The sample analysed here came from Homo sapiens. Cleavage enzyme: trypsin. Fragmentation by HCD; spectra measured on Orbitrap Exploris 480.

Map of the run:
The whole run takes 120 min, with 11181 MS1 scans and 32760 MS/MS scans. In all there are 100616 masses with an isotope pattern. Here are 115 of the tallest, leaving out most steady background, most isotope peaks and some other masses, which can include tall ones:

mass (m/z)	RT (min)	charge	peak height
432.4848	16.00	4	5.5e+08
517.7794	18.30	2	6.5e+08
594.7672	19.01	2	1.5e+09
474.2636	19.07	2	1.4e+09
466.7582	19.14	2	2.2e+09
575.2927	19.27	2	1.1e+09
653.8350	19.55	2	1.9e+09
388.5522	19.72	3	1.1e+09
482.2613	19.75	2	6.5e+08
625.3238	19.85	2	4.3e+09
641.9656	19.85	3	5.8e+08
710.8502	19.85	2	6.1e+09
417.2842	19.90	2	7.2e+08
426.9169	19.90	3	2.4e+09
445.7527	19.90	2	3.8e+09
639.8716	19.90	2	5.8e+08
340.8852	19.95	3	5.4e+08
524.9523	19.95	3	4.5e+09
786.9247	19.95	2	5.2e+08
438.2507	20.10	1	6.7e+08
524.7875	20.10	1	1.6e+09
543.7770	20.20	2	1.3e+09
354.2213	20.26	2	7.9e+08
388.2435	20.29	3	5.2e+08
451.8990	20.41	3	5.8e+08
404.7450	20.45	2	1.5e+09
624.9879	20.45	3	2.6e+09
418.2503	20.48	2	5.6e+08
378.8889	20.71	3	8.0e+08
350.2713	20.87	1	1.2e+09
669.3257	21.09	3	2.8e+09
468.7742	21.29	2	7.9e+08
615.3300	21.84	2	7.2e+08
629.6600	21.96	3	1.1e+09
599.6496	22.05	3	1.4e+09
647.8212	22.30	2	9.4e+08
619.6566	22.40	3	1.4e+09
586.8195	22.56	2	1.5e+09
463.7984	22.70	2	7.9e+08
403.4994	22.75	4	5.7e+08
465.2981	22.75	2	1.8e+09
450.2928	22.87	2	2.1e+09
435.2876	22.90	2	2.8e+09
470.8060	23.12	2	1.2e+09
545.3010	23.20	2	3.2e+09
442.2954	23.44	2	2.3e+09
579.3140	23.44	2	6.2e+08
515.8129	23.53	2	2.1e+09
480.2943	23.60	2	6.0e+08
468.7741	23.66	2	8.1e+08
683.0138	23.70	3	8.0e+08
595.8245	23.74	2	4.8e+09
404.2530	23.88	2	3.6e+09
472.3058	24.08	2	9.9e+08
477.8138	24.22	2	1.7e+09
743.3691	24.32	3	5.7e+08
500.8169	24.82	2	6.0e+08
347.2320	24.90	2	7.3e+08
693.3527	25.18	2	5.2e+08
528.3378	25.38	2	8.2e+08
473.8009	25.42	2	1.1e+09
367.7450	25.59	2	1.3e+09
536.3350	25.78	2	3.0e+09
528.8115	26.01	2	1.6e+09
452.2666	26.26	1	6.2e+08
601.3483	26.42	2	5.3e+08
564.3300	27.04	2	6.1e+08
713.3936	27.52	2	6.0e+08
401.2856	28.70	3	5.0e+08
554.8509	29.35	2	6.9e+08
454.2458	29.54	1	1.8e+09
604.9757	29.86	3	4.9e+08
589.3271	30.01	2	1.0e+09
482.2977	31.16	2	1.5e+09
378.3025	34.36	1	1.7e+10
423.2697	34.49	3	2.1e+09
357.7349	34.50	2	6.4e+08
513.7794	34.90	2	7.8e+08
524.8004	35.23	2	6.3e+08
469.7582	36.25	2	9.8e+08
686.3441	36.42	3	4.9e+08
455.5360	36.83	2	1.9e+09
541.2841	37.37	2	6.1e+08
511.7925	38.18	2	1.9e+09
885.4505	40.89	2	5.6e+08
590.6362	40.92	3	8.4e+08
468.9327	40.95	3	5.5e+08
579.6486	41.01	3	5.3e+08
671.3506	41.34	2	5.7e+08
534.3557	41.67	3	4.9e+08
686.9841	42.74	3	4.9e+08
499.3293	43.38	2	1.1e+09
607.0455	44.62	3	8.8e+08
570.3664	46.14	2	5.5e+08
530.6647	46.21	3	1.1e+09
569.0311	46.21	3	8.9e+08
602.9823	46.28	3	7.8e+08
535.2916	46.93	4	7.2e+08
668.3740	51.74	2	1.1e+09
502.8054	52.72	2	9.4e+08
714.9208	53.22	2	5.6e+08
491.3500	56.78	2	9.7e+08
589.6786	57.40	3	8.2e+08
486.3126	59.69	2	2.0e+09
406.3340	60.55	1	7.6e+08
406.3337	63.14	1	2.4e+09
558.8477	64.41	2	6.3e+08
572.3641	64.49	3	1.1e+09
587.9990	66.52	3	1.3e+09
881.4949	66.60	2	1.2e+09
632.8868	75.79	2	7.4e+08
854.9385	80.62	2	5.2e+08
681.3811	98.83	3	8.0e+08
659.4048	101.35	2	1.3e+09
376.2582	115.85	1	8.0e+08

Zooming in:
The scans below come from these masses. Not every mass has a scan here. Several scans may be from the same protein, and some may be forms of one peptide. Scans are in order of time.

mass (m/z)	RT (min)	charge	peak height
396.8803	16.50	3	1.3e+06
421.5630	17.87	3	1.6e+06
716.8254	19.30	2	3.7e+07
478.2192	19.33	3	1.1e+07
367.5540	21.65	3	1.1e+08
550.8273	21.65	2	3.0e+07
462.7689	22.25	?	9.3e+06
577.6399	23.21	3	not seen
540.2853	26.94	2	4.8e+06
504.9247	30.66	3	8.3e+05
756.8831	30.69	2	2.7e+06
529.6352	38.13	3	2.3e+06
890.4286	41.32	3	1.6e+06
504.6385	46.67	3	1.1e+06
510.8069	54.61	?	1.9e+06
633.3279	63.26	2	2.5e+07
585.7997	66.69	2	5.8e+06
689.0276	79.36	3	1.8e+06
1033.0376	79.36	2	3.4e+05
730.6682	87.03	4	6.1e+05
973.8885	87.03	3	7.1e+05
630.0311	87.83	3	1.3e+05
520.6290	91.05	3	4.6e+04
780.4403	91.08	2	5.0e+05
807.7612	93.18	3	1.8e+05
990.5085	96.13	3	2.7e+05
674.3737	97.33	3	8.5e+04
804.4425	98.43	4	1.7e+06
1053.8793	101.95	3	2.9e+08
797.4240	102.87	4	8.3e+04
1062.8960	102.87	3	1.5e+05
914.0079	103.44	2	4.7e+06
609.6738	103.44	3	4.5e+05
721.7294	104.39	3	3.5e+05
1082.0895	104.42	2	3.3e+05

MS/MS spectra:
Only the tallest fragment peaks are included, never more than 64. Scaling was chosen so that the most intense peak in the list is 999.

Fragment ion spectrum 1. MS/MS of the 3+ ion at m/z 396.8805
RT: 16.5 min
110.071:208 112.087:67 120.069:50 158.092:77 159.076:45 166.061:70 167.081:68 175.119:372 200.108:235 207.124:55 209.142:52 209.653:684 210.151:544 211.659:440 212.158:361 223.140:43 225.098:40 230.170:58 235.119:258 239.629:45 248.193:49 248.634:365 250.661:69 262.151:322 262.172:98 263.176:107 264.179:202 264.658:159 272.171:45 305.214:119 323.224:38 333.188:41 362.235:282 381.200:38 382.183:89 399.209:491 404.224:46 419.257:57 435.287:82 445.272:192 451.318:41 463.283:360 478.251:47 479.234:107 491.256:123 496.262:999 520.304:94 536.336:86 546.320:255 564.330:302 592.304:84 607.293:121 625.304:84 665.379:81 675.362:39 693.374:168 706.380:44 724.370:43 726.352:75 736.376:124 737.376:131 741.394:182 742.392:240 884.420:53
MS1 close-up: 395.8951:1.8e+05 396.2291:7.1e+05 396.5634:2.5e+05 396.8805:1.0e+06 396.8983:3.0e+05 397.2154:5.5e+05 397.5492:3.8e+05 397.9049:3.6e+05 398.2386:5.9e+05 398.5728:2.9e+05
Ion assignments:
- y1 +R, 175.119
- y2 +S, 262.151
- y3 +H, 399.209
- y3 2+, 200.108
- y4 +P, 496.262
- y4 2+, 248.634
- y5 +E, 625.304
- y6 +T, 726.352
- b1 +(tmtpro)-G, 362.235
- b2 +T, 463.283
- b3 +T, 564.330
- b4 +E, 693.374
- y1-NH3, 158.092
- y3-H2O, 381.200
- y3-NH3, 382.183
- y4-H2O, 478.251
- y4-NH3, 479.234
- y4-H2O 2+, 239.629
- y5-H2O, 607.293
- b2-H2O, 445.272
- b3-H2O, 546.320
- b4-H2O, 675.362
- a2, 435.287
- a3, 536.336
- a4, 665.379
- int(PH-CO), 207.124
- int(HS), 225.098
- int(PH), 235.119
- imm H, 110.071
- imm R-NH3, 112.087
- whole tag, 305.214
Suggested sequence: (tmtpro)-GTTEPHSR, probability 0.99
Protein: Metastasis-associated protein MTA2 (MTA2, O94776)

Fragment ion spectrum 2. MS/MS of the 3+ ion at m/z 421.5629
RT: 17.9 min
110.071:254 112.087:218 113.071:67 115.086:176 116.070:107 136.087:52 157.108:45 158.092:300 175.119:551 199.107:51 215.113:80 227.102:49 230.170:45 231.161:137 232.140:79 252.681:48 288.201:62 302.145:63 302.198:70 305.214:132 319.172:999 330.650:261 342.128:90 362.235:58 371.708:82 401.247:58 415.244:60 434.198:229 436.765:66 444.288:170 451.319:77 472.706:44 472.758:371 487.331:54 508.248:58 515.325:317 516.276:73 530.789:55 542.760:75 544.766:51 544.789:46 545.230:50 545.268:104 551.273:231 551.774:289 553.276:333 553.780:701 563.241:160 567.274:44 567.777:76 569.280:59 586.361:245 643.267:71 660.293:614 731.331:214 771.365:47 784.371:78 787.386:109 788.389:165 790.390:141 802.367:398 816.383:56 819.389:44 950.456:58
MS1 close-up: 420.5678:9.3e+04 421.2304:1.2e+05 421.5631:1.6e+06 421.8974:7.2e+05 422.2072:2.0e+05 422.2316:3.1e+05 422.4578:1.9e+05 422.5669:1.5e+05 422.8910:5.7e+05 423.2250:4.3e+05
Ion assignments:
- y1 +R, 175.119
- y2 +G, 232.140
- y3 +S, 319.172
- y4 +D, 434.198
- y5 +E, 563.241
- y6 +P, 660.293
- y6 2+, 330.650
- y7 +A, 731.331
- y8 +A, 802.367
- b1 2+ +(tmtpro)-R, 231.161
- b3 2+ +AA, 302.198
- b5 2+ +PE, 415.244
- b6 2+ +D, 472.758
- b7 2+ +S, 516.276
- b8 2+ +G, 544.789
- y1-H2O, 157.108
- y1-NH3, 158.092
- y2-NH3, 215.113
- y3-NH3, 302.145
- y5-H2O, 545.230
- y6-NH3, 643.267
- b2-NH3, 515.325
- b3-NH3, 586.361
- int(PE-CO), 199.107
- int(PE), 227.102
- int(PED), 342.128
- imm R-NH3, 112.087
- whole tag, 305.214
Suggested sequence: (tmtpro)-RAAPEDSGR, probability 0.99
Protein: Basement membrane-specific heparan sulfate proteoglycan core protein (HSPG2, P98160)

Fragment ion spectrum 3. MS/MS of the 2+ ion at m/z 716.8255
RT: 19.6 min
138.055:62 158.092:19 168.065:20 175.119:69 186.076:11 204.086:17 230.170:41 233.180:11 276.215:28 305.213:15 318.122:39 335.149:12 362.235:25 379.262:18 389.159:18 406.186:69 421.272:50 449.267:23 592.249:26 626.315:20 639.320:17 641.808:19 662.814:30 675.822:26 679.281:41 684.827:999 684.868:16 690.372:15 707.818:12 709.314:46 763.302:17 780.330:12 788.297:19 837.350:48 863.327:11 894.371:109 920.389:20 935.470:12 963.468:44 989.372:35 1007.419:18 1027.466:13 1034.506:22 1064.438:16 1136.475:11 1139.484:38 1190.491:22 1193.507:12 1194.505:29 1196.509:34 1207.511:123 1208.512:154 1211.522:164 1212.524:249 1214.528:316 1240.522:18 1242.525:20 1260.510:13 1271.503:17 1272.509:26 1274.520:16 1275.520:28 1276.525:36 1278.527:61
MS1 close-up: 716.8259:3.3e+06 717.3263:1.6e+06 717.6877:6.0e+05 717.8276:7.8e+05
Ion assignments:
- y1 +R, 175.119
- y2 +C(cam), 335.149
- y3 +A, 406.186
- y5 +GE, 592.249
- y6 +S, 679.281
- y7 +T, 780.330
- y8 +G, 837.350
- b1 +(tmtpro)-G, 362.235
- b2 +S, 449.267
- b8, 1027.466
- y1-NH3, 158.092
- y2-NH3, 318.122
- y3-NH3, 389.159
- y7-NH3, 763.302
- y9-CH4SO, 920.389
- y10-CH4SO, 1007.419
- b5-CH4SO, 690.372
- b8-CH4SO, 963.468
- b9-CH4SO, 1034.506
- b10-H2O, 1240.522
- a2, 421.272
- parent-CH4SO 2+, 684.827
- parent-H2O 2+, 707.818
- whole tag, 305.213
Suggested sequence: (tmtpro)-GSM(ox)GTSGEAC(cam)R, probability 0.90
Protein: Basement membrane-specific heparan sulfate proteoglycan core protein (HSPG2, P98160)

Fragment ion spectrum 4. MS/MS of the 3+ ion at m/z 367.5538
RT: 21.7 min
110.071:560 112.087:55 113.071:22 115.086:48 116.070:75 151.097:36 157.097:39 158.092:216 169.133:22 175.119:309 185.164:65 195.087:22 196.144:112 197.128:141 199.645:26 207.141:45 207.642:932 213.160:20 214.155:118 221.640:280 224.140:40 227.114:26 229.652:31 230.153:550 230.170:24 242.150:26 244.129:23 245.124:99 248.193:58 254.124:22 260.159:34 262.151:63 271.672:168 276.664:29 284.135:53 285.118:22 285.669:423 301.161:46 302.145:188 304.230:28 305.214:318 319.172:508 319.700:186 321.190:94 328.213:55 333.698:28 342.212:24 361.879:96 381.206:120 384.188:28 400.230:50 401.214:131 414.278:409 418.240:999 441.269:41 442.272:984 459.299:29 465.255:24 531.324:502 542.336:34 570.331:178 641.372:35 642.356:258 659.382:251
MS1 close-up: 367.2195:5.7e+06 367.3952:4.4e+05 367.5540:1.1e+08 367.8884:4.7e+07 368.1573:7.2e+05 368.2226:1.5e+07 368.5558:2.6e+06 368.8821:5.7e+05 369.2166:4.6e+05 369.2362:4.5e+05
Ion assignments:
- y1 +R, 175.119
- y2 +S, 262.151
- y3 +G, 319.172
- y4 +V, 418.240
- y5 +I, 531.324
- y6 +Q, 659.382
- b1 +(tmtpro)-H, 442.272
- b1 2+, 221.640
- b2 +Q, 570.331
- b2 2+, 285.669
- b3 2+ +I, 342.212
- y1-NH3, 158.092
- y2-NH3, 245.124
- y3-H2O, 301.161
- y3-NH3, 302.145
- y4-H2O, 400.230
- y4-NH3, 401.214
- y6-H2O, 641.372
- y6-NH3, 642.356
- y6-H2O 2+, 321.190
- b2-H2O 2+, 276.664
- b3-NH3 2+, 333.698
- a1, 414.278
- a2, 542.336
- parent-NH3 3+, 361.879
- int(VG), 157.097
- int(IV-CO), 185.164
- int(IV), 213.160
- int(QI-CO), 214.155
- int(QI), 242.150
- int(VGS), 244.129
- imm H, 110.071
- imm R-NH3, 112.087
- whole tag, 305.214
Suggested sequence: (tmtpro)-HQIVGSR, probability 0.99
Protein: Basement membrane-specific heparan sulfate proteoglycan core protein (HSPG2, P98160)

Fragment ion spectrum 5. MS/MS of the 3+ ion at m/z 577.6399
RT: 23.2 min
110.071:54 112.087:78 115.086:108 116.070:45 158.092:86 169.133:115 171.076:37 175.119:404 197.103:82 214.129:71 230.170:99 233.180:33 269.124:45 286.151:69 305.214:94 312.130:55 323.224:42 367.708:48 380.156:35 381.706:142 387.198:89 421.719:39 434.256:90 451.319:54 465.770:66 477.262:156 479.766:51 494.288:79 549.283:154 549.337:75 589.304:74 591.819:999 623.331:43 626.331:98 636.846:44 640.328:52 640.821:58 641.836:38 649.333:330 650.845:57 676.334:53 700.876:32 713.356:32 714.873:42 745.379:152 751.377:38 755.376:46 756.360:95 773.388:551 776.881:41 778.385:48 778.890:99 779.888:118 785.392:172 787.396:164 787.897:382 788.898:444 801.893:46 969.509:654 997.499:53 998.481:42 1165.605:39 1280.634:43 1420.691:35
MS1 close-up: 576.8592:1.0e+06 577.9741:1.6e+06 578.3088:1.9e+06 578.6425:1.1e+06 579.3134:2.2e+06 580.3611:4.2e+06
Ion assignments:
- y1 +R, 175.119
- y5, 589.304
- y6 +S, 676.334
- y7 +P, 773.388
- y7 2+, 387.198
- y9 +PV, 969.509
- y11 2+ +GR, 591.819
- y12 2+ +D, 649.333
- b1 +(tmtpro)-E, 434.256
- b2 +D, 549.283
- b4 2+ +GR, 381.706
- b6 2+ +PV, 479.766
- b10 2+, 650.845
- b11 2+ +Q, 714.873
- y1-NH3, 158.092
- y2-NH3, 286.151
- y7-H2O, 755.376
- y7-NH3, 756.360
- y11-NH3, 1165.605
- y12-NH3, 1280.634
- y12-H2O 2+, 640.328
- y12-NH3 2+, 640.821
- b4-NH3, 745.379
- b5-NH3 2+, 421.719
- b10-H2O 2+, 641.836
- int(GR), 214.129
- imm R-NH3, 112.087
- whole tag, 305.214
Suggested sequence: (tmtpro)-EDGRPVPSGTQQR, probability 0.99
Protein: Basement membrane-specific heparan sulfate proteoglycan core protein (HSPG2, P98160)

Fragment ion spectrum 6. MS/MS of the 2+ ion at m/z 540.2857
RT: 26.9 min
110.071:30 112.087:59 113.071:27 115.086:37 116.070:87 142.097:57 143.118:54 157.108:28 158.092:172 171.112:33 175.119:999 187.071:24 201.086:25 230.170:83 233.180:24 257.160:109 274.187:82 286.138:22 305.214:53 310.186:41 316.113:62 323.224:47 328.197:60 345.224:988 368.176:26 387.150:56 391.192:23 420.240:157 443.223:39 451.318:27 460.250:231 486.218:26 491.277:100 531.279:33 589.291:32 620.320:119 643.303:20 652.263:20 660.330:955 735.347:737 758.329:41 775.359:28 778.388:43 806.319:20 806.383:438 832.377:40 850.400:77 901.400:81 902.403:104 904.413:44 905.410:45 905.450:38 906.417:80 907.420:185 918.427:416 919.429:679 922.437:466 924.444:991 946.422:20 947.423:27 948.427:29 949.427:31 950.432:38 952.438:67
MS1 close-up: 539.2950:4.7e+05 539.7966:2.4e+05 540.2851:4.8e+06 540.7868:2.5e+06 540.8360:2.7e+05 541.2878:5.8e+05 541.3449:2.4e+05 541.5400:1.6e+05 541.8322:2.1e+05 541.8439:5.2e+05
Ion assignments:
- y1 +R, 175.119
- y2 +V, 274.187
- y3 +A, 345.224
- y4 +D, 460.250
- y5 +E, 589.291
- y6 +A, 660.330
- b1 +(tmtpro)-D, 420.240
- b2 +A, 491.277
- b3 +E, 620.320
- b4 +D, 735.347
- b5 +A, 806.383
- b6 +V, 905.450
- y1-H2O, 157.108
- y1-NH3, 158.092
- y2-NH3, 257.160
- y3-NH3, 328.197
- y4-NH3, 443.223
- y6-NH3, 643.303
- a5, 778.388
- parent-H2O 2+, 531.279
- int(AV-CO), 143.118
- int(AV), 171.112
- int(DA), 187.071
- int(AE), 201.086
- int(DAV), 286.138
- int(AED), 316.113
- int(AEDA), 387.150
- imm R-NH3, 112.087
- whole tag, 305.214
Suggested sequence: (tmtpro)-DAEDAVR, probability 0.99
Protein: Serine/arginine-rich splicing factor 7 (SRSF7, Q16629)

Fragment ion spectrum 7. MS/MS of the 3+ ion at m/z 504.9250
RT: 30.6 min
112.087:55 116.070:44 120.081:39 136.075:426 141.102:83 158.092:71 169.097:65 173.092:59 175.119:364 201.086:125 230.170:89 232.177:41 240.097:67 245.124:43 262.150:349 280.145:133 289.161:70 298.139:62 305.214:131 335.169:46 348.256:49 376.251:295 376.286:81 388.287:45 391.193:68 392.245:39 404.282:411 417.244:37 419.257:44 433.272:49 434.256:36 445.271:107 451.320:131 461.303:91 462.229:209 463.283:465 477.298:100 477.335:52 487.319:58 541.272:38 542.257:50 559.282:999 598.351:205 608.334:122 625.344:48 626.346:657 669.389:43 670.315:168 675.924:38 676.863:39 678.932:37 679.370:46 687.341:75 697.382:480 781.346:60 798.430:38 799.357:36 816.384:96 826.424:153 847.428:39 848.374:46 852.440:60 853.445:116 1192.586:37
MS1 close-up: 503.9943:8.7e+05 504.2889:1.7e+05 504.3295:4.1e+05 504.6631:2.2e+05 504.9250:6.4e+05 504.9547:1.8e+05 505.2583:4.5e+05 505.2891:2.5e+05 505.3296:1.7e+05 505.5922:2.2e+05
Ion assignments:
- y1 +R, 175.119
- y2 +S, 262.150
- y3 +E, 391.193
- y4 +A, 462.229
- y5 +P, 559.282
- y5 2+, 280.145
- y6 +Q, 687.341
- y7 +Q(deam), 816.384
- b1 +(tmtpro)-A, 376.251
- b2 +S, 463.283
- b3 +Y, 626.346
- b4 +A, 697.382
- b5 +Q(deam), 826.424
- y1-NH3, 158.092
- y2-NH3, 245.124
- y5-H2O, 541.272
- y5-NH3, 542.257
- y6-NH3, 670.315
- y6-H2O 2+, 335.169
- y7-NH3, 799.357
- b2-H2O, 445.271
- b3-H2O, 608.334
- b4-H2O, 679.370
- a1, 348.256
- a3, 598.351
- a4, 669.389
- a5, 798.430
- int(PA-CO), 141.102
- int(PA), 169.097
- int(AQ(deam)-CO), 173.092
- int(AQ(deam)), 201.086
- int(PAE), 298.139
- imm R-NH3, 112.087
- imm Y, 136.075
- whole tag, 305.214
Suggested sequence: (tmtpro)-ASYAQ(deam)QPAESR, probability 0.99
Protein: Basement membrane-specific heparan sulfate proteoglycan core protein (HSPG2, P98160)

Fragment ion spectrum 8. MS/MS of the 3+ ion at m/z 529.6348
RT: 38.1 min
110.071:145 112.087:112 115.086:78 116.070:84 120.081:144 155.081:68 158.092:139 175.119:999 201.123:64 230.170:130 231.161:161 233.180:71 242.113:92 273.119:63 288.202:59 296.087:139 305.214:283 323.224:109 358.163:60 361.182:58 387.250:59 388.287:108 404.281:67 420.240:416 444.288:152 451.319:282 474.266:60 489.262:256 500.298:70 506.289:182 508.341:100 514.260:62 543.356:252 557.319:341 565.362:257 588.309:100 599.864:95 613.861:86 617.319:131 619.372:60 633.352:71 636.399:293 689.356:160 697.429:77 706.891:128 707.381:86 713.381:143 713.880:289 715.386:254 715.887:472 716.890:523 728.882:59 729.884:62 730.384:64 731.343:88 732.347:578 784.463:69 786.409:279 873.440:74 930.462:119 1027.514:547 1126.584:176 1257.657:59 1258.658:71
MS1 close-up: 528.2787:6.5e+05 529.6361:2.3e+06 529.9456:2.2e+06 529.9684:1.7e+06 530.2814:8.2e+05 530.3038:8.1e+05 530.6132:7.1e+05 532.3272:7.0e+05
Ion assignments:
- y1 +R, 175.119
- y3 +AN(deam), 361.182
- y4 +L, 474.266
- y5 +N, 588.309
- y6 +T, 689.356
- y7 +P, 786.409
- y8 +S, 873.440
- y9 +G, 930.462
- y10 +P, 1027.514
- y10 2+, 514.260
- y11 +V, 1126.584
- b1 2+ +(tmtpro)-R, 231.161
- b7 2+, 500.298
- b8 2+ +N, 557.319
- b9 2+ +L, 613.861
- b11 2+ +AN(deam), 706.891
- y1-NH3, 158.092
- y2-NH3, 273.119
- b2-NH3, 543.356
- b4-NH3, 697.429
- b5-NH3, 784.463
- int(PGS), 242.113
- imm R-NH3, 112.087
- whole tag, 305.214
Suggested sequence: (tmtpro)-RVPGSPTNLAN(deam)R, probability 0.99
Protein: Basement membrane-specific heparan sulfate proteoglycan core protein (HSPG2, P98160)

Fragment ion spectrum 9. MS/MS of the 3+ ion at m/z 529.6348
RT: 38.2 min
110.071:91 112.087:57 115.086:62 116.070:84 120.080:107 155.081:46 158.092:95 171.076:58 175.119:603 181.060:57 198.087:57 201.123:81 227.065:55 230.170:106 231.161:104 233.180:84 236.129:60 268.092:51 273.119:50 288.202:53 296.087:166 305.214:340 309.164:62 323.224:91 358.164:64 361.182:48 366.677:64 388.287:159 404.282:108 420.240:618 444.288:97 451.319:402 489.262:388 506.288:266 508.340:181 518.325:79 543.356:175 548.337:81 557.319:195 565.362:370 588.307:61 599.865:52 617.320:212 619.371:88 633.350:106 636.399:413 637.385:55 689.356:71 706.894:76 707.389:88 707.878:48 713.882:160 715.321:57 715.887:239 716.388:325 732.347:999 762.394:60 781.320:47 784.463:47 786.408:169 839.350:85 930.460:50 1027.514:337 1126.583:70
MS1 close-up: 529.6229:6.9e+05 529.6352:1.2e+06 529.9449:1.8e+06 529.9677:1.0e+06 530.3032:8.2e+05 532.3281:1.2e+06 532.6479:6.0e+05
Same precursor as scan 8 and at about the same time. Shared peaks include that scan's y1, y3, y5, y6, y7, y9, y10 and y11.
Ion assignments:
- y1 +R, 175.119
- y3 +AN(deam), 361.182
- y5 +NL, 588.307
- y6 +T, 689.356
- y7 +P, 786.408
- y9 +GS, 930.460
- y10 +P, 1027.514
- y11 +V, 1126.583
- b1 2+ +(tmtpro)-R, 231.161
- b8 2+, 557.319
- b11 2+ +LAN(deam), 706.894
- y1-NH3, 158.092
- y2-NH3, 273.119
- b2-NH3, 543.356
- b5-NH3, 784.463
- imm R-NH3, 112.087
- whole tag, 305.214
- b11 2+ iso1, 707.389
Suggested sequence: (tmtpro)-RVPGSPTNLAN(deam)R, probability 0.99
Protein: Basement membrane-specific heparan sulfate proteoglycan core protein (HSPG2, P98160)

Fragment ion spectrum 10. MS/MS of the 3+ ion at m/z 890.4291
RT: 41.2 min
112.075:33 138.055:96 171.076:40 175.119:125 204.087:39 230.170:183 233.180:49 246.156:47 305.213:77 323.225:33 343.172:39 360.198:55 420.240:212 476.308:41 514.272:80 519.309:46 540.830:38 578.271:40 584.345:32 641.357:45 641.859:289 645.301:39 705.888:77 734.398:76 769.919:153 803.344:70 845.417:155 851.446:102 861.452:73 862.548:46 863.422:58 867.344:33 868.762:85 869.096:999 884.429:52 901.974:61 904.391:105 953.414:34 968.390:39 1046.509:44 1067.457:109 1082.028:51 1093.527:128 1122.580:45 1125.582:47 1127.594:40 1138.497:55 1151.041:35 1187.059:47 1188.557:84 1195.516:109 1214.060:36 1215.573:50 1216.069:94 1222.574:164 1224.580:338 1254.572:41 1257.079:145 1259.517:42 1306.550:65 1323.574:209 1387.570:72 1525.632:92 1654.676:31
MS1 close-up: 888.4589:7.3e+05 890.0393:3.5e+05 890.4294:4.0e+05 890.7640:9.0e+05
Ion assignments:
- y1 +R, 175.119
- y2 +A, 246.156
- y3 +N, 360.198
- y5 +AM(ox), 578.271
- y7 +C(cam)E, 867.344
- y8 +T, 968.390
- y11 +GAY, 1259.517
- y12 +Q, 1387.570
- b1 +(tmtpro)-D, 420.240
- b2 +V, 519.309
- b3 2+ +K(tmtpro), 476.308
- b4 2+ +E, 540.830
- b5 2+ +S, 584.345
- b6 2+ +D, 641.859
- b7 2+ +Q, 705.888
- b8 2+ +G, 734.398
- b9 2+ +A, 769.919
- b10 2+ +Y, 851.446
- b11 2+ +T, 901.974
- b13 2+ +C(cam)E, 1046.509
- b14 2+ +A, 1082.028
- y3-NH3, 343.172
- y5-CH4SO, 514.272
- y7-CH4SO, 803.344
- y8-CH4SO, 904.391
- y9-CH4SO, 1067.457
- y10-CH4SO, 1138.497
- y11-CH4SO, 1195.516
- y12-CH4SO, 1323.574
- y14-CH4SO, 1525.632
- y15-CH4SO, 1654.676
- parent-CH4SO 3+, 869.096
- parent-H2O 3+, 884.429
- whole tag, 305.213
Suggested sequence: (tmtpro)-DVK(tmtpro)ESDQGAYTC(cam)EAM(ox)NAR, probability 0.99
Protein: Basement membrane-specific heparan sulfate proteoglycan core protein (HSPG2, P98160)

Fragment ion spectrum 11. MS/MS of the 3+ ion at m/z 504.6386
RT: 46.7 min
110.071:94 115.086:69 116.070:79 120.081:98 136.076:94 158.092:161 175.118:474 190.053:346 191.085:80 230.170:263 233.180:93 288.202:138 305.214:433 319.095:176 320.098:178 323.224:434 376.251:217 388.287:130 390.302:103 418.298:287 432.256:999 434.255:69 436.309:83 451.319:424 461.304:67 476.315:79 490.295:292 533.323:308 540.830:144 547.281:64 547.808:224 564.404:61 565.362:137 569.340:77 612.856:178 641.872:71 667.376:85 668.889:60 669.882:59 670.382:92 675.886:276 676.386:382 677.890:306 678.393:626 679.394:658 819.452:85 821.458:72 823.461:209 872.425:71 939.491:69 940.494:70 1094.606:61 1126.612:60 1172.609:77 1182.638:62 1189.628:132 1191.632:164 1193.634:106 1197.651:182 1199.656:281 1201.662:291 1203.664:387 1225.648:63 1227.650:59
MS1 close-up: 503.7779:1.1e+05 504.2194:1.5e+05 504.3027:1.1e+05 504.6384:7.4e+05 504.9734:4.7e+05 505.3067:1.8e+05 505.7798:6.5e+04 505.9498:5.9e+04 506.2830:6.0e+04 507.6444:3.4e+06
Ion assignments:
- y1 +R, 175.118
- y2 +L, 288.202
- y4 +GS, 432.256
- y5 +D, 547.281
- y6 2+ +K(tmtpro), 490.295
- y7 +N(deam), 1094.606
- y7 2+, 547.808
- b1 +(tmtpro)-L, 418.298
- b2 +N(deam), 533.323
- b4 2+ +K(tmtpro)D, 540.830
- b5 2+ +G, 569.340
- b6 2+ +S, 612.856
- y1-NH3, 158.092
- a1, 390.302
- whole tag, 305.214
Suggested sequence: (tmtpro)-LN(deam)K(tmtpro)DGSLR, probability 0.99
Protein: Basement membrane-specific heparan sulfate proteoglycan core protein (HSPG2, P98160)

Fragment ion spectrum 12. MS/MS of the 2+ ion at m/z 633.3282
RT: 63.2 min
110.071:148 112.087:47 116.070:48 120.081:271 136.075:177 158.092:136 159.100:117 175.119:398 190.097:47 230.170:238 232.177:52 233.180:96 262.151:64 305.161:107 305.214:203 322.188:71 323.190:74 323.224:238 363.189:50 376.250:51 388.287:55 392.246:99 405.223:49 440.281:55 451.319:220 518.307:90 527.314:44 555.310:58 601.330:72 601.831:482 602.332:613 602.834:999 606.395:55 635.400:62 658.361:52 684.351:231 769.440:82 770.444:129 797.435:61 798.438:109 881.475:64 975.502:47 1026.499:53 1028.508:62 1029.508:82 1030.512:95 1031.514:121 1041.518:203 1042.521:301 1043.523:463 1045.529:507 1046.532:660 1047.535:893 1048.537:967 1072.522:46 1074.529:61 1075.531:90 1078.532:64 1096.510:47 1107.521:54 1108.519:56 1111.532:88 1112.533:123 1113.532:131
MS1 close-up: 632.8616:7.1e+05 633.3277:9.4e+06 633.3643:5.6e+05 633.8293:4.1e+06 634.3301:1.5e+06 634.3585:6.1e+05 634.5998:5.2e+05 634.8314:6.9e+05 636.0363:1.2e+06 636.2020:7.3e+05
Ion assignments:
- y1 +R, 175.119
- y2 +F, 322.188
- b1 +(tmtpro)-S, 392.246
- b2 +Y, 555.310
- b3 +E, 684.351
- b4 +I, 797.435
- y1-NH3, 158.092
- y2-NH3, 305.161
- y3-CH4SO, 405.223
- y4-CH4SO, 518.307
- a2, 527.314
- a4, 769.440
- parent-CH4SO 2+, 601.330
- imm R-NH3, 112.087
- imm F, 120.081
- imm Y, 136.075
- whole tag, 305.214
Suggested sequence: (tmtpro)-SYEIM(ox)FR, probability 0.90
Protein: Basement membrane-specific heparan sulfate proteoglycan core protein (HSPG2, P98160)

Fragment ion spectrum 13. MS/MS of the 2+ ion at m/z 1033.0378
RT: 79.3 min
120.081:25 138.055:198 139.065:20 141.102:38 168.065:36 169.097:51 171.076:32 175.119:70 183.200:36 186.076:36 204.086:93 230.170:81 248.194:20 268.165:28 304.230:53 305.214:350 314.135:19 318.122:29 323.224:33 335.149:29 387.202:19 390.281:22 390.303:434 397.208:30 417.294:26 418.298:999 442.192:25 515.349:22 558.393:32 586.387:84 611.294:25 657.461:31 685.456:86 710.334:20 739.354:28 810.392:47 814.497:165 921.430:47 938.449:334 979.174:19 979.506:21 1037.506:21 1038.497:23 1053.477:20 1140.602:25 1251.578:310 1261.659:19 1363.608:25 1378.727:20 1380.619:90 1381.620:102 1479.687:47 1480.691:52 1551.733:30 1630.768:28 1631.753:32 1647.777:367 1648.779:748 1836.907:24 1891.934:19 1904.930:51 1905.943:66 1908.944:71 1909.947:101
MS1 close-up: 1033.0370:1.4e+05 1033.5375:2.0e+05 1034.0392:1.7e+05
Ion assignments:
- y1 +R, 175.119
- y2 +C(cam), 335.149
- y4 +YL, 611.294
- y5 +Q, 739.354
- y6 +A, 810.392
- y7 +Q, 938.449
- y8 +D, 1053.477
- y10 +PT, 1251.578
- y11 +E, 1380.619
- y12 +V, 1479.687
- y14 +PA, 1647.777
- b1 +(tmtpro)-L, 418.298
- b2 +P, 515.349
- b3 +A, 586.387
- b4 +V, 685.456
- b5 +E, 814.497
- y2-NH3, 318.122
- y7-NH3, 921.430
- a1, 390.303
- a3, 558.393
- a4, 657.461
- int(PA-CO), 141.102
- int(PA), 169.097
- int(PAV), 268.165
- int(PTD), 314.135
- int(PAVE), 397.208
- int(PTDQ), 442.192
- whole tag, 305.214
- y11 iso1, 1381.620
- y12 iso1, 1480.691
Suggested sequence: (tmtpro)-LPAVEPTDQAQYLC(cam)R, probability 0.99
Protein: Basement membrane-specific heparan sulfate proteoglycan core protein (HSPG2, P98160)

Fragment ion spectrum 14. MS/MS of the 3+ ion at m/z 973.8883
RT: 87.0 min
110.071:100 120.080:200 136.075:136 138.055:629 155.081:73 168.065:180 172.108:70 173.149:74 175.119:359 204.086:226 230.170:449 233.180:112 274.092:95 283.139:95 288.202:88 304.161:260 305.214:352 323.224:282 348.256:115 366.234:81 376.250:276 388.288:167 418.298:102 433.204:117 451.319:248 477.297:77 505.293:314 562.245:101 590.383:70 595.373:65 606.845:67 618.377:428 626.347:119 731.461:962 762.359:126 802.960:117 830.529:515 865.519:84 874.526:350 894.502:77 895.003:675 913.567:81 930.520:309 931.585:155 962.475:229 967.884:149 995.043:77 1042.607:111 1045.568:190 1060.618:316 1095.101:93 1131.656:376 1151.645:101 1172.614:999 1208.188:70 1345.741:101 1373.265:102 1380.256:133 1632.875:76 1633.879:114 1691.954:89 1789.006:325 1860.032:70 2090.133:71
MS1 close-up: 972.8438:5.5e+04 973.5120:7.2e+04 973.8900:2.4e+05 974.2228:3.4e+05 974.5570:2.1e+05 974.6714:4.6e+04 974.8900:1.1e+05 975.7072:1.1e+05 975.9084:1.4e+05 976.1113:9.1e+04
Ion assignments:
- y1 +R, 175.119
- y2 +Q(deam), 304.161
- y3 +E, 433.204
- y4 +E, 562.245
- y6 +TV, 762.359
- y8 +TV, 962.475
- y10 +PI, 1172.614
- y11 2+ +K(tmtpro), 802.960
- y12 +S, 1691.954
- y13 +P, 1789.006
- y13 2+, 895.003
- y14 +A, 1860.032
- y14 2+, 930.520
- y15 2+ +E, 995.043
- y16 +T, 2090.133
- y16 2+, 1045.568
- y17 2+ +V, 1095.101
- y18 2+ +L, 1151.645
- y19 2+ +L, 1208.188
- b1 +(tmtpro)-A, 376.250
- b2 +E, 505.293
- b3 +L, 618.377
- b4 +L, 731.461
- b5 +V, 830.529
- b6 +T, 931.585
- b7 +E, 1060.618
- b8 +A, 1131.656
- b11 2+ +PSK(tmtpro), 874.526
- b20 2+, 1373.265
- b6-H2O, 913.567
- b7-H2O, 1042.607
- b11-H2O 2+, 865.519
- a1, 348.256
- a2, 477.297
- a3, 590.383
- parent-H2O 3+, 967.884
- whole tag, 305.214
Suggested sequence: (tmtpro)-AELLVTEAPSK(tmtpro)PITVTVEEQ(deam)R, probability 0.99
Protein: Basement membrane-specific heparan sulfate proteoglycan core protein (HSPG2, P98160)

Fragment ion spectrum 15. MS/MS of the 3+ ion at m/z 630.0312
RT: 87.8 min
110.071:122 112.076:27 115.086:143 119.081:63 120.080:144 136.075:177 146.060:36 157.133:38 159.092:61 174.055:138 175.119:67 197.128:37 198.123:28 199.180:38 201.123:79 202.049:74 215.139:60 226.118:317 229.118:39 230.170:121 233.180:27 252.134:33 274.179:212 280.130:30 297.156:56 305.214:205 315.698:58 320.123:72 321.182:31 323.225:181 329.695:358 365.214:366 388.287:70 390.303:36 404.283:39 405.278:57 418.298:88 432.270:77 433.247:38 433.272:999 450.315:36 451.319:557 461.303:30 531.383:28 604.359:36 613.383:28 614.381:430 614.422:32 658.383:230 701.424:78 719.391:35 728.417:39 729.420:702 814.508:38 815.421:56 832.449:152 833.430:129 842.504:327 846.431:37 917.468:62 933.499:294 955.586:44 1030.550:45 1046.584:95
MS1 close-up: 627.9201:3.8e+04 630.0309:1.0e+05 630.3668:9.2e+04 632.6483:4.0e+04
Ion assignments:
- y1 +K(tmtpro), 451.319
- y2 +Y, 614.381
- y3 +W(diox), 832.449
- y4 +T, 933.499
- y5 +I, 1046.584
- y9 2+, 728.417
- b1 +(tmtpro)-Q, 433.272
- b3 +PQ, 658.383
- b4 +A, 729.420
- b5 +I, 842.504
- b6 +I, 955.586
- y3-NH3, 815.421
- a1, 405.278
- a4, 701.424
- a5, 814.508
- int(IT-H2O), 197.128
- int(PQ-CO), 198.123
- int(IT), 215.139
- int(PQ), 226.118
- int(PQA), 297.156
- int(TW(diox)), 320.123
- imm Y, 136.075
- imm W, 159.092
- whole tag, 305.214
Suggested sequence: (tmtpro)-QPQAIITW(diox)YK(tmtpro), probability 0.90
Protein: Basement membrane-specific heparan sulfate proteoglycan core protein (HSPG2, P98160)

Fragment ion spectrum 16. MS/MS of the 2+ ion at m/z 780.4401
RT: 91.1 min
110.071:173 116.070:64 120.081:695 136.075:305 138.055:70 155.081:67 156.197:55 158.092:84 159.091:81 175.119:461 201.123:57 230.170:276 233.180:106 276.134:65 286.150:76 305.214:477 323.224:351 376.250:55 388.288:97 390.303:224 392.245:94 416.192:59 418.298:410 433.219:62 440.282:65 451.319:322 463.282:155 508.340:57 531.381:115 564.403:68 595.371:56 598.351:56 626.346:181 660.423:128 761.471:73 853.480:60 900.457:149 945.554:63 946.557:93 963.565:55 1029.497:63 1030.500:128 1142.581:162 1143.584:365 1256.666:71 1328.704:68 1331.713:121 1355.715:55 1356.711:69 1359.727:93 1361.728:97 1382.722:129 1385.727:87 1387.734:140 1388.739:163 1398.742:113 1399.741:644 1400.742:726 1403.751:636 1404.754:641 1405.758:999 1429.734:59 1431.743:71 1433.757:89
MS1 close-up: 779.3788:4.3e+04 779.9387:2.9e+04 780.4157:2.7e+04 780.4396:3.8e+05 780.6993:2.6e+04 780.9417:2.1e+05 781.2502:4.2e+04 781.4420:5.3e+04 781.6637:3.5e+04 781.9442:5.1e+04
Ion assignments:
- y1 +R, 175.119
- y7, 900.457
- y8 +E, 1029.497
- y9 +L, 1142.581
- b1 +(tmtpro)-I, 418.298
- b2 +L, 531.381
- b3 +E, 660.423
- b4 +T, 761.471
- b6 +TT, 963.565
- y1-NH3, 158.092
- y2-NH3, 286.150
- y3-NH3, 433.219
- b6-H2O, 945.554
- a1, 390.303
- imm F, 120.081
- whole tag, 305.214
Suggested sequence: (tmtpro)-ILETTTFFQR, probability 0.99
Protein: UDP-glucose:glycoprotein glucosyltransferase 1 (UGGT1, Q9NYU2)

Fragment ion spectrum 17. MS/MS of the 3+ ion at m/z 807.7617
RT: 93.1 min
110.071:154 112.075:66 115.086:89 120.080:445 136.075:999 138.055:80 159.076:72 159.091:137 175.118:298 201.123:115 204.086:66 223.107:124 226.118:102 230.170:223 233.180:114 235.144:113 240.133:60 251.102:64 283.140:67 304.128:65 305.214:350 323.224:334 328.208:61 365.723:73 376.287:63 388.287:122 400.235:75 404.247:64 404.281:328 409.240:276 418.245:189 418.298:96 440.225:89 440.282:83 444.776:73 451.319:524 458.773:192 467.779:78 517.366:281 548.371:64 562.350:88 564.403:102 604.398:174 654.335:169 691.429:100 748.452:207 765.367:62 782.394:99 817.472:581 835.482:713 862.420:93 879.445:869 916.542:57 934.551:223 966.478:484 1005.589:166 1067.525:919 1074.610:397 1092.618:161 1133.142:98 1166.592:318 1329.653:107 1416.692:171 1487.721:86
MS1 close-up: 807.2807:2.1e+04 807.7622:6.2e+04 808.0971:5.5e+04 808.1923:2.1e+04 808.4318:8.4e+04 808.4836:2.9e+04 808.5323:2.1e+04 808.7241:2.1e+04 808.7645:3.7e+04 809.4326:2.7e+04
Ion assignments:
- y1 +R, 175.118
- y5, 654.335
- y6 +Q, 782.394
- y7 +P, 879.445
- y7 2+, 440.225
- y8 +S, 966.478
- y9 +T, 1067.525
- y10 +V, 1166.592
- y11 +Y, 1329.653
- y12 +S, 1416.692
- y13 +A, 1487.721
- b1 +(tmtpro)-V, 404.281
- b2 +I, 517.366
- b3 +S, 604.398
- b4 +S, 691.429
- b5 +G, 748.452
- b6 +S, 835.482
- b7 +V, 934.551
- b8 +A, 1005.589
- b9 +S, 1092.618
- y6-NH3, 765.367
- y7-NH3, 862.420
- b6-H2O, 817.472
- b7-H2O, 916.542
- b9-H2O, 1074.610
- a1, 376.287
- int(AS), 159.076
- int(IS), 201.123
- int(SY-CO), 223.107
- int(PQ), 226.118
- int(SY), 251.102
- int(PQG), 283.140
- imm F, 120.080
- imm Y, 136.075
- whole tag, 305.214
Suggested sequence: (tmtpro)-VISSGSVASYVTSPQGFQFR, probability 0.99
Protein: Basement membrane-specific heparan sulfate proteoglycan core protein (HSPG2, P98160)

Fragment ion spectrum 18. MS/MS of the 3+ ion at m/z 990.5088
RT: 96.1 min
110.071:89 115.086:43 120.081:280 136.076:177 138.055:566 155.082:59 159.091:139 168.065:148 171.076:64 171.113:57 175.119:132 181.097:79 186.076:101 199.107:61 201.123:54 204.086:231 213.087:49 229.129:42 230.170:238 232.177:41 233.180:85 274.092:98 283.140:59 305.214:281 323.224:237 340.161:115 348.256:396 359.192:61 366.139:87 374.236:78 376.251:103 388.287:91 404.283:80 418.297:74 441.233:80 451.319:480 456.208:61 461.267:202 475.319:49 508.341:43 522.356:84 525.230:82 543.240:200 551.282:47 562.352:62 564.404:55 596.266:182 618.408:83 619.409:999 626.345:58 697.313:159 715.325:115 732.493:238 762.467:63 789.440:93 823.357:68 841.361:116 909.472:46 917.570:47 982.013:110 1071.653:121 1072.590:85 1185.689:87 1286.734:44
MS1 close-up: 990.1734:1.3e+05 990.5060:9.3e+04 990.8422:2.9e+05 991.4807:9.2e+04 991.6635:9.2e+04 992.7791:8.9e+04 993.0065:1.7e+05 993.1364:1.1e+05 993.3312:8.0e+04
Ion assignments:
- y1 +K(tmtpro), 451.319
- y2 +A, 522.356
- y3 +P, 619.409
- y4 +L, 732.493
- y6 +GQ, 917.570
- y8 +PG, 1071.653
- y10 +GG, 1185.689
- y11 +T, 1286.734
- b1 +(tmtpro)-C(triox), 456.208
- b2 +S, 543.240
- b4 +AT, 715.325
- b2-H2O, 525.230
- b3-H2O, 596.266
- b4-H2O, 697.313
- b6-H2O, 841.361
- int(PGGQ), 340.161
- int(PTLE), 441.233
- imm W, 159.091
- whole tag, 305.214
Suggested sequence: (tmtpro)-C(triox)SATGSPTPTLEWTGGPGGQLPAK(tmtpro), probability 0.40; other, probability 0.60
Protein: Basement membrane-specific heparan sulfate proteoglycan core protein (HSPG2, P98160), if the peptide is right

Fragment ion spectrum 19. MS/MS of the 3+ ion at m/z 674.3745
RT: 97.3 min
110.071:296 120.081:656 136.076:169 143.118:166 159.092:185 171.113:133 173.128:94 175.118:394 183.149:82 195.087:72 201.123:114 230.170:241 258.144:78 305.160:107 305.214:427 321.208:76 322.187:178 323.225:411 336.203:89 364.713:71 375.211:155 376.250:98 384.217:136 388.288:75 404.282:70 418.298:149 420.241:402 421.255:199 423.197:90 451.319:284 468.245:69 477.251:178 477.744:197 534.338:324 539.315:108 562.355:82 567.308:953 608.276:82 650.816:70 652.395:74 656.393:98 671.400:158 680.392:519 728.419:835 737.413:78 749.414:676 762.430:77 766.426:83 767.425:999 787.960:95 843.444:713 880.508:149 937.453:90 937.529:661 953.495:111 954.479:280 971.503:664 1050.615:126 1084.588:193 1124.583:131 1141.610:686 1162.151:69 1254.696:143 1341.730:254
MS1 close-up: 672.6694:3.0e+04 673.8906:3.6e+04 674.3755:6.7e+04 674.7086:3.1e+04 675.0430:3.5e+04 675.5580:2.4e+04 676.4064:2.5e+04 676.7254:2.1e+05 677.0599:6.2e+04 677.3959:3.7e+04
Ion assignments:
- y1 +R, 175.118
- y2 +F, 322.187
- y3 +V, 421.255
- y4 +L, 534.338
- y5 +H, 671.400
- y5 2+, 336.203
- y6 +G, 728.419
- y6 2+, 364.713
- y7 +D, 843.444
- y8 +Q, 971.503
- y9 +L, 1084.588
- y10 +G, 1141.610
- y11 +L, 1254.696
- y12 +S, 1341.730
- b1 +(tmtpro)-D, 420.241
- b2 +F, 567.308
- b3 +I, 680.392
- b4 +S, 767.425
- b5 +L, 880.508
- b6 +G, 937.529
- b7 +L, 1050.615
- y2-NH3, 305.160
- y8-H2O, 953.495
- y8-NH3, 954.479
- y8-H2O 2+, 477.251
- y8-NH3 2+, 477.744
- y10-NH3, 1124.583
- b4-H2O, 749.414
- a2, 539.315
- a3, 652.395
- int(LG-CO), 143.118
- int(LG), 171.113
- int(IS-CO), 173.128
- int(GH), 195.087
- int(IS), 201.123
- int(SLG), 258.144
- int(DGHL), 423.197
- imm H, 110.071
- imm F, 120.081
- whole tag, 305.214
Suggested sequence: (tmtpro)-DFISLGLQDGHLVFR, probability 0.99
Protein: Basement membrane-specific heparan sulfate proteoglycan core protein (HSPG2, P98160)

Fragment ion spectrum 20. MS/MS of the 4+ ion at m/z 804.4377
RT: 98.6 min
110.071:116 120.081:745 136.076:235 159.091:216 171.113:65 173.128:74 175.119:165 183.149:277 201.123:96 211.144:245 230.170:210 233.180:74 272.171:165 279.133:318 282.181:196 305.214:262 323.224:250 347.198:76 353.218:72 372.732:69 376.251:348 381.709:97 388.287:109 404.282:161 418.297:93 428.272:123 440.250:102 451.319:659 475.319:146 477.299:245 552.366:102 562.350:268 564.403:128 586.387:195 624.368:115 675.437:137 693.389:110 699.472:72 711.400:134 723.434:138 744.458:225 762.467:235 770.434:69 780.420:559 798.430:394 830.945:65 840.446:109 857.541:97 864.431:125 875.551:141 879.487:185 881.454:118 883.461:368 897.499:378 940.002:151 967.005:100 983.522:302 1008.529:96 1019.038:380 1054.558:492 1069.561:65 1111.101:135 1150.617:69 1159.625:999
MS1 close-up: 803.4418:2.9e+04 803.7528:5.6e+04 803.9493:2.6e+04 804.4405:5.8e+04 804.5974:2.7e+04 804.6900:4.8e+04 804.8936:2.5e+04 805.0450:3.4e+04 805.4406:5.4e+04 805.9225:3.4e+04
Ion assignments:
- y1 +R, 175.119
- y2 +P, 272.171
- y3 +R, 428.272
- y8, 881.454
- y17 2+, 883.461
- y18 2+ +I, 940.002
- y19 2+ +S, 983.522
- y20 2+ +A, 1019.038
- y21 2+ +A, 1054.558
- y22 2+ +L, 1111.101
- y23 2+ +P, 1159.625
- b1 +(tmtpro)-A, 376.251
- b2 +T, 477.299
- b3 +F, 624.368
- b4 +S, 711.400
- b5 +S, 798.430
- b6 +V, 897.499
- y8-NH3, 864.431
- y16-H2O 2+, 830.945
- y23-H2O 2+, 1150.617
- b4-H2O, 693.389
- b5-H2O, 780.420
- b6-H2O, 879.487
- a5, 770.434
- int(AV), 171.113
- int(SI-CO), 173.128
- int(PL-CO), 183.149
- int(SI), 201.123
- int(PL), 211.144
- int(PLA), 282.181
- int(PLAA), 353.218
- int(PLAAS), 440.250
- imm F, 120.081
- whole tag, 305.214
Suggested sequence: (tmtpro)-ATFSSVPLAASISAVSLEVAQPGPSN(deam)RPR, probability 0.90
Protein: Basement membrane-specific heparan sulfate proteoglycan core protein (HSPG2, P98160)

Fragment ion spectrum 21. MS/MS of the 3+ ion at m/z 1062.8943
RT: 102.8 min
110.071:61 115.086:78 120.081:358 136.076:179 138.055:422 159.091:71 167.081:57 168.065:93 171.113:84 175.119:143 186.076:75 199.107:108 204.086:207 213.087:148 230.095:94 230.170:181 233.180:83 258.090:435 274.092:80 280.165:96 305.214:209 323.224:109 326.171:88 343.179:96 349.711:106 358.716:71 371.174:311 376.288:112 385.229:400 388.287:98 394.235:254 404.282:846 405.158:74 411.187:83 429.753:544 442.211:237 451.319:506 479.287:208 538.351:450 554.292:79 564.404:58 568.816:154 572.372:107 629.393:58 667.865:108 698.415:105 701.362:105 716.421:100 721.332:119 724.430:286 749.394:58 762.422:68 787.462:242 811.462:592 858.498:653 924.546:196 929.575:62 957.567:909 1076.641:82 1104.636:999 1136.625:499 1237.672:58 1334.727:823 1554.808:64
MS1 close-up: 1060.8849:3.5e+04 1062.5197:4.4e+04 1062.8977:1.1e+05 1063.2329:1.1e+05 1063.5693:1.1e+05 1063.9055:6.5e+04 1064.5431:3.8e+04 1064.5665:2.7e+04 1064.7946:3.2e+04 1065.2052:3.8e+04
Ion assignments:
- y1 +K(tmtpro), 451.319
- y2 +S, 538.351
- y3 +W, 724.430
- y4 +S, 811.462
- y5 +I, 924.546
- y7 +PD, 1136.625
- y7 2+, 568.816
- y8 +T, 1237.672
- y9 +P, 1334.727
- y9 2+, 667.865
- y10 2+ +Y, 749.394
- y11 +G, 1554.808
- b1 +(tmtpro)-V, 404.282
- b3 +PA, 572.372
- b4 +G, 629.393
- b5 +S, 716.421
- b6 +A, 787.462
- b7 +A, 858.498
- b8 +V, 957.567
- b9 +F, 1104.636
- b5-H2O, 698.415
- a1, 376.288
- a8, 929.575
- a9, 1076.641
- int(AV), 171.113
- int(PT), 199.107
- int(PD), 213.087
- int(PC(cam)-CO), 230.095
- int(PC(cam)), 258.090
- int(PDI), 326.171
- int(PC(cam)I), 371.174
- int(FPC(cam)), 405.158
- int(PTPD), 411.187
- int(PC(cam)IA), 442.211
- imm F, 120.081
- imm Y, 136.076
- imm W, 159.091
- whole tag, 305.214
Suggested sequence: (tmtpro)-VPAGSAAVFPC(cam)IASGYPTPDISWSK(tmtpro), probability 0.99
Protein: Basement membrane-specific heparan sulfate proteoglycan core protein (HSPG2, P98160)

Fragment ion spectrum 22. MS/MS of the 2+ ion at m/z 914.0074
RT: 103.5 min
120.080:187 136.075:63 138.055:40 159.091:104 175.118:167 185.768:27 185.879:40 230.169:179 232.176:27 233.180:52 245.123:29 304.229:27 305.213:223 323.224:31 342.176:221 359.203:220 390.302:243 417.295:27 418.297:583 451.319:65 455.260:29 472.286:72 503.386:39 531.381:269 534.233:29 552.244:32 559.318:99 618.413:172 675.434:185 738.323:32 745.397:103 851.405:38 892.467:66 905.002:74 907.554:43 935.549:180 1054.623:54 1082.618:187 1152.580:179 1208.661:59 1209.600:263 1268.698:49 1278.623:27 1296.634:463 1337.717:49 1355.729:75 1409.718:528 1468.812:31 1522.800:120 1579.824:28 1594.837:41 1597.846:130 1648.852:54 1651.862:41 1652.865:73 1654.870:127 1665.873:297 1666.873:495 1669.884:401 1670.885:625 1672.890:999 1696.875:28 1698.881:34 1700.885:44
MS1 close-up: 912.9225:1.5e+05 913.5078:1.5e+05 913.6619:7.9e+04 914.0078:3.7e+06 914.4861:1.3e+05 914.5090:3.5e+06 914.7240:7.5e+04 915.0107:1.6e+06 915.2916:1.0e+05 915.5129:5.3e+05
Ion assignments:
- y1 +R, 175.118
- y3 +PS, 359.203
- y4 +L, 472.286
- y5 +S, 559.318
- y6 +W, 745.397
- y7 +F, 892.467
- y9 +PY, 1152.580
- y10 +G, 1209.600
- y11 +S, 1296.634
- y12 +L, 1409.718
- b1 +(tmtpro)-L, 418.297
- b2 +L, 531.381
- b3 +S, 618.413
- b4 +G, 675.434
- b6 +PY, 935.549
- b7 +F, 1082.618
- b8 +W, 1268.698
- b9 +S, 1355.729
- b10 +L, 1468.812
- y2-NH3, 245.123
- y3-NH3, 342.176
- y4-NH3, 455.260
- y11-H2O, 1278.623
- b9-H2O, 1337.717
- a1, 390.302
- a2, 503.386
- a6, 907.554
- a7, 1054.623
- parent-H2O 2+, 905.002
- imm F, 120.080
- imm Y, 136.075
- imm W, 159.091
- whole tag, 305.213
Suggested sequence: (tmtpro)-LLSGPYFWSLPSR, probability 0.99
Protein: Basement membrane-specific heparan sulfate proteoglycan core protein (HSPG2, P98160)

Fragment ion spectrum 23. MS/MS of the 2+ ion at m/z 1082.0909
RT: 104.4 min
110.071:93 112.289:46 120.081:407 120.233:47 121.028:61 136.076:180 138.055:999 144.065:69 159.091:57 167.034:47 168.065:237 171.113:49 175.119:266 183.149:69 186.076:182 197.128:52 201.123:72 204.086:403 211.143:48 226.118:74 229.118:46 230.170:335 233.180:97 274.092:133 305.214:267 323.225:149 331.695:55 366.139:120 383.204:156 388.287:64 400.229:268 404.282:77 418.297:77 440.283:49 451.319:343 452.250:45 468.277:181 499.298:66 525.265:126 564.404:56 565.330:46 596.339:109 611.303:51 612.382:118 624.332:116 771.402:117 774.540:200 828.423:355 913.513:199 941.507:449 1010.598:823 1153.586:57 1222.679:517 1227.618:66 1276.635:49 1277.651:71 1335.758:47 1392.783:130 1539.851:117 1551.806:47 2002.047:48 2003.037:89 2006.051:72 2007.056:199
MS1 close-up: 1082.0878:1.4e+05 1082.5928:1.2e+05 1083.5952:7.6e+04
Ion assignments:
- y1 +R, 175.119
- y3 +PQ, 400.229
- y4 +V, 499.298
- y5 +L, 612.382
- y9, 1010.598
- y11 +PD, 1222.679
- y12 +I, 1335.758
- y13 +G, 1392.783
- y14 +F, 1539.851
- b2 +(tmtpro)-GM(diox), 525.265
- b3 +V, 624.332
- b4 +F, 771.402
- b5 +G, 828.423
- b6 +I, 941.507
- b8 +PD, 1153.586
- b12, 1551.806
- y3-NH3, 383.204
- a3, 596.339
- a6, 913.513
- int(GI), 171.113
- int(IP-CO), 183.149
- int(VP), 197.128
- int(IP), 211.143
- int(PQ), 226.118
- int(PDGVLE), 611.303
- imm F, 120.081
- whole tag, 305.214
Suggested sequence: (tmtpro)-GM(diox)VFGIPDGVLELVPQR, probability 0.90
Protein: Basement membrane-specific heparan sulfate proteoglycan core protein (HSPG2, P98160)

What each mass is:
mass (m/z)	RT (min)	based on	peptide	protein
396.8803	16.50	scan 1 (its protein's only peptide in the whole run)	(tmtpro)-GTTEPHSR	MTA2 (rests on one peptide)
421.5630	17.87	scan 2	(tmtpro)-RAAPEDSGR	HSPG2
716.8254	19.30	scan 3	(tmtpro)-GSM(ox)GTSGEAC(cam)R	HSPG2
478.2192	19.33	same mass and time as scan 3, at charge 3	(tmtpro)-GSM(ox)GTSGEAC(cam)R	HSPG2
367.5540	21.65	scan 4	(tmtpro)-HQIVGSR	HSPG2
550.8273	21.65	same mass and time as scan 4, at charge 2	(tmtpro)-HQIVGSR	HSPG2
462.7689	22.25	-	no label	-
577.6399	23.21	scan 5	(tmtpro)-EDGRPVPSGTQQR	HSPG2
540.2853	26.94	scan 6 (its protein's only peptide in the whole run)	(tmtpro)-DAEDAVR	SRSF7 (rests on one peptide)
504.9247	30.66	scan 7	(tmtpro)-ASYAQ(deam)QPAESR	HSPG2
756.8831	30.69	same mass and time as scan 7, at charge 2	(tmtpro)-ASYAQ(deam)QPAESR	HSPG2
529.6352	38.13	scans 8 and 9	(tmtpro)-RVPGSPTNLAN(deam)R	HSPG2
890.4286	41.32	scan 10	(tmtpro)-DVK(tmtpro)ESDQGAYTC(cam)EAM(ox)NAR	HSPG2
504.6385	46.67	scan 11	(tmtpro)-LN(deam)K(tmtpro)DGSLR	HSPG2
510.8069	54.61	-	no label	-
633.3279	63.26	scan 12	(tmtpro)-SYEIM(ox)FR	HSPG2
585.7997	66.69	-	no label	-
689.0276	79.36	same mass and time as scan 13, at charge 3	(tmtpro)-LPAVEPTDQAQYLC(cam)R	HSPG2
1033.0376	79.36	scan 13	(tmtpro)-LPAVEPTDQAQYLC(cam)R	HSPG2
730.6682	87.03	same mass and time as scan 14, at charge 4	(tmtpro)-AELLVTEAPSK(tmtpro)PITVTVEEQ(deam)R	HSPG2
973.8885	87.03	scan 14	(tmtpro)-AELLVTEAPSK(tmtpro)PITVTVEEQ(deam)R	HSPG2
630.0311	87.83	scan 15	(tmtpro)-QPQAIITW(diox)YK(tmtpro)	HSPG2
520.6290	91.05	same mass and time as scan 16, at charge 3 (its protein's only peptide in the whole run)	(tmtpro)-ILETTTFFQR	UGGT1 (rests on one peptide)
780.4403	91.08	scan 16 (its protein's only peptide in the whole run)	(tmtpro)-ILETTTFFQR	UGGT1 (rests on one peptide)
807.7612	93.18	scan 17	(tmtpro)-VISSGSVASYVTSPQGFQFR	HSPG2
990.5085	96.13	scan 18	(tmtpro)-C(triox)SATGSPTPTLEWTGGPGGQLPAK(tmtpro) (only a guess)	HSPG2, if the peptide is right
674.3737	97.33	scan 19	(tmtpro)-DFISLGLQDGHLVFR	HSPG2
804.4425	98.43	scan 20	(tmtpro)-ATFSSVPLAASISAVSLEVAQPGPSN(deam)RPR	HSPG2
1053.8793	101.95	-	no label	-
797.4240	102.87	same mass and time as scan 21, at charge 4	(tmtpro)-VPAGSAAVFPC(cam)IASGYPTPDISWSK(tmtpro)	HSPG2
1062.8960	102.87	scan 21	(tmtpro)-VPAGSAAVFPC(cam)IASGYPTPDISWSK(tmtpro)	HSPG2
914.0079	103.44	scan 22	(tmtpro)-LLSGPYFWSLPSR	HSPG2
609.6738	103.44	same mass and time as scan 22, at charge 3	(tmtpro)-LLSGPYFWSLPSR	HSPG2
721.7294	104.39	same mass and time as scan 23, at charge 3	(tmtpro)-GM(diox)VFGIPDGVLELVPQR	HSPG2
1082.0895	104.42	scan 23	(tmtpro)-GM(diox)VFGIPDGVLELVPQR	HSPG2

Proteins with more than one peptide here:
- Scans 2, 3, 4, 5, 7, 8, 9, 10, 11, 12, 13, 14, 15, 17, 19, 20, 21, 22 and 23: 18 peptides of Basement membrane-specific heparan sulfate proteoglycan core protein (HSPG2, P98160). These scans cover residues 168-187, 468-502, 883-893, 984-996, 1091-1101, 1458-1464, 1495-1523, 1713-1725, 1759-1779, 1920-1934, 2578-2584, 2656-2665, 3354-3362, 3586-3610, 3708-3719, 4021-4028 and 4258-4272 of its 4391 residues. Scan 18 may belong here too.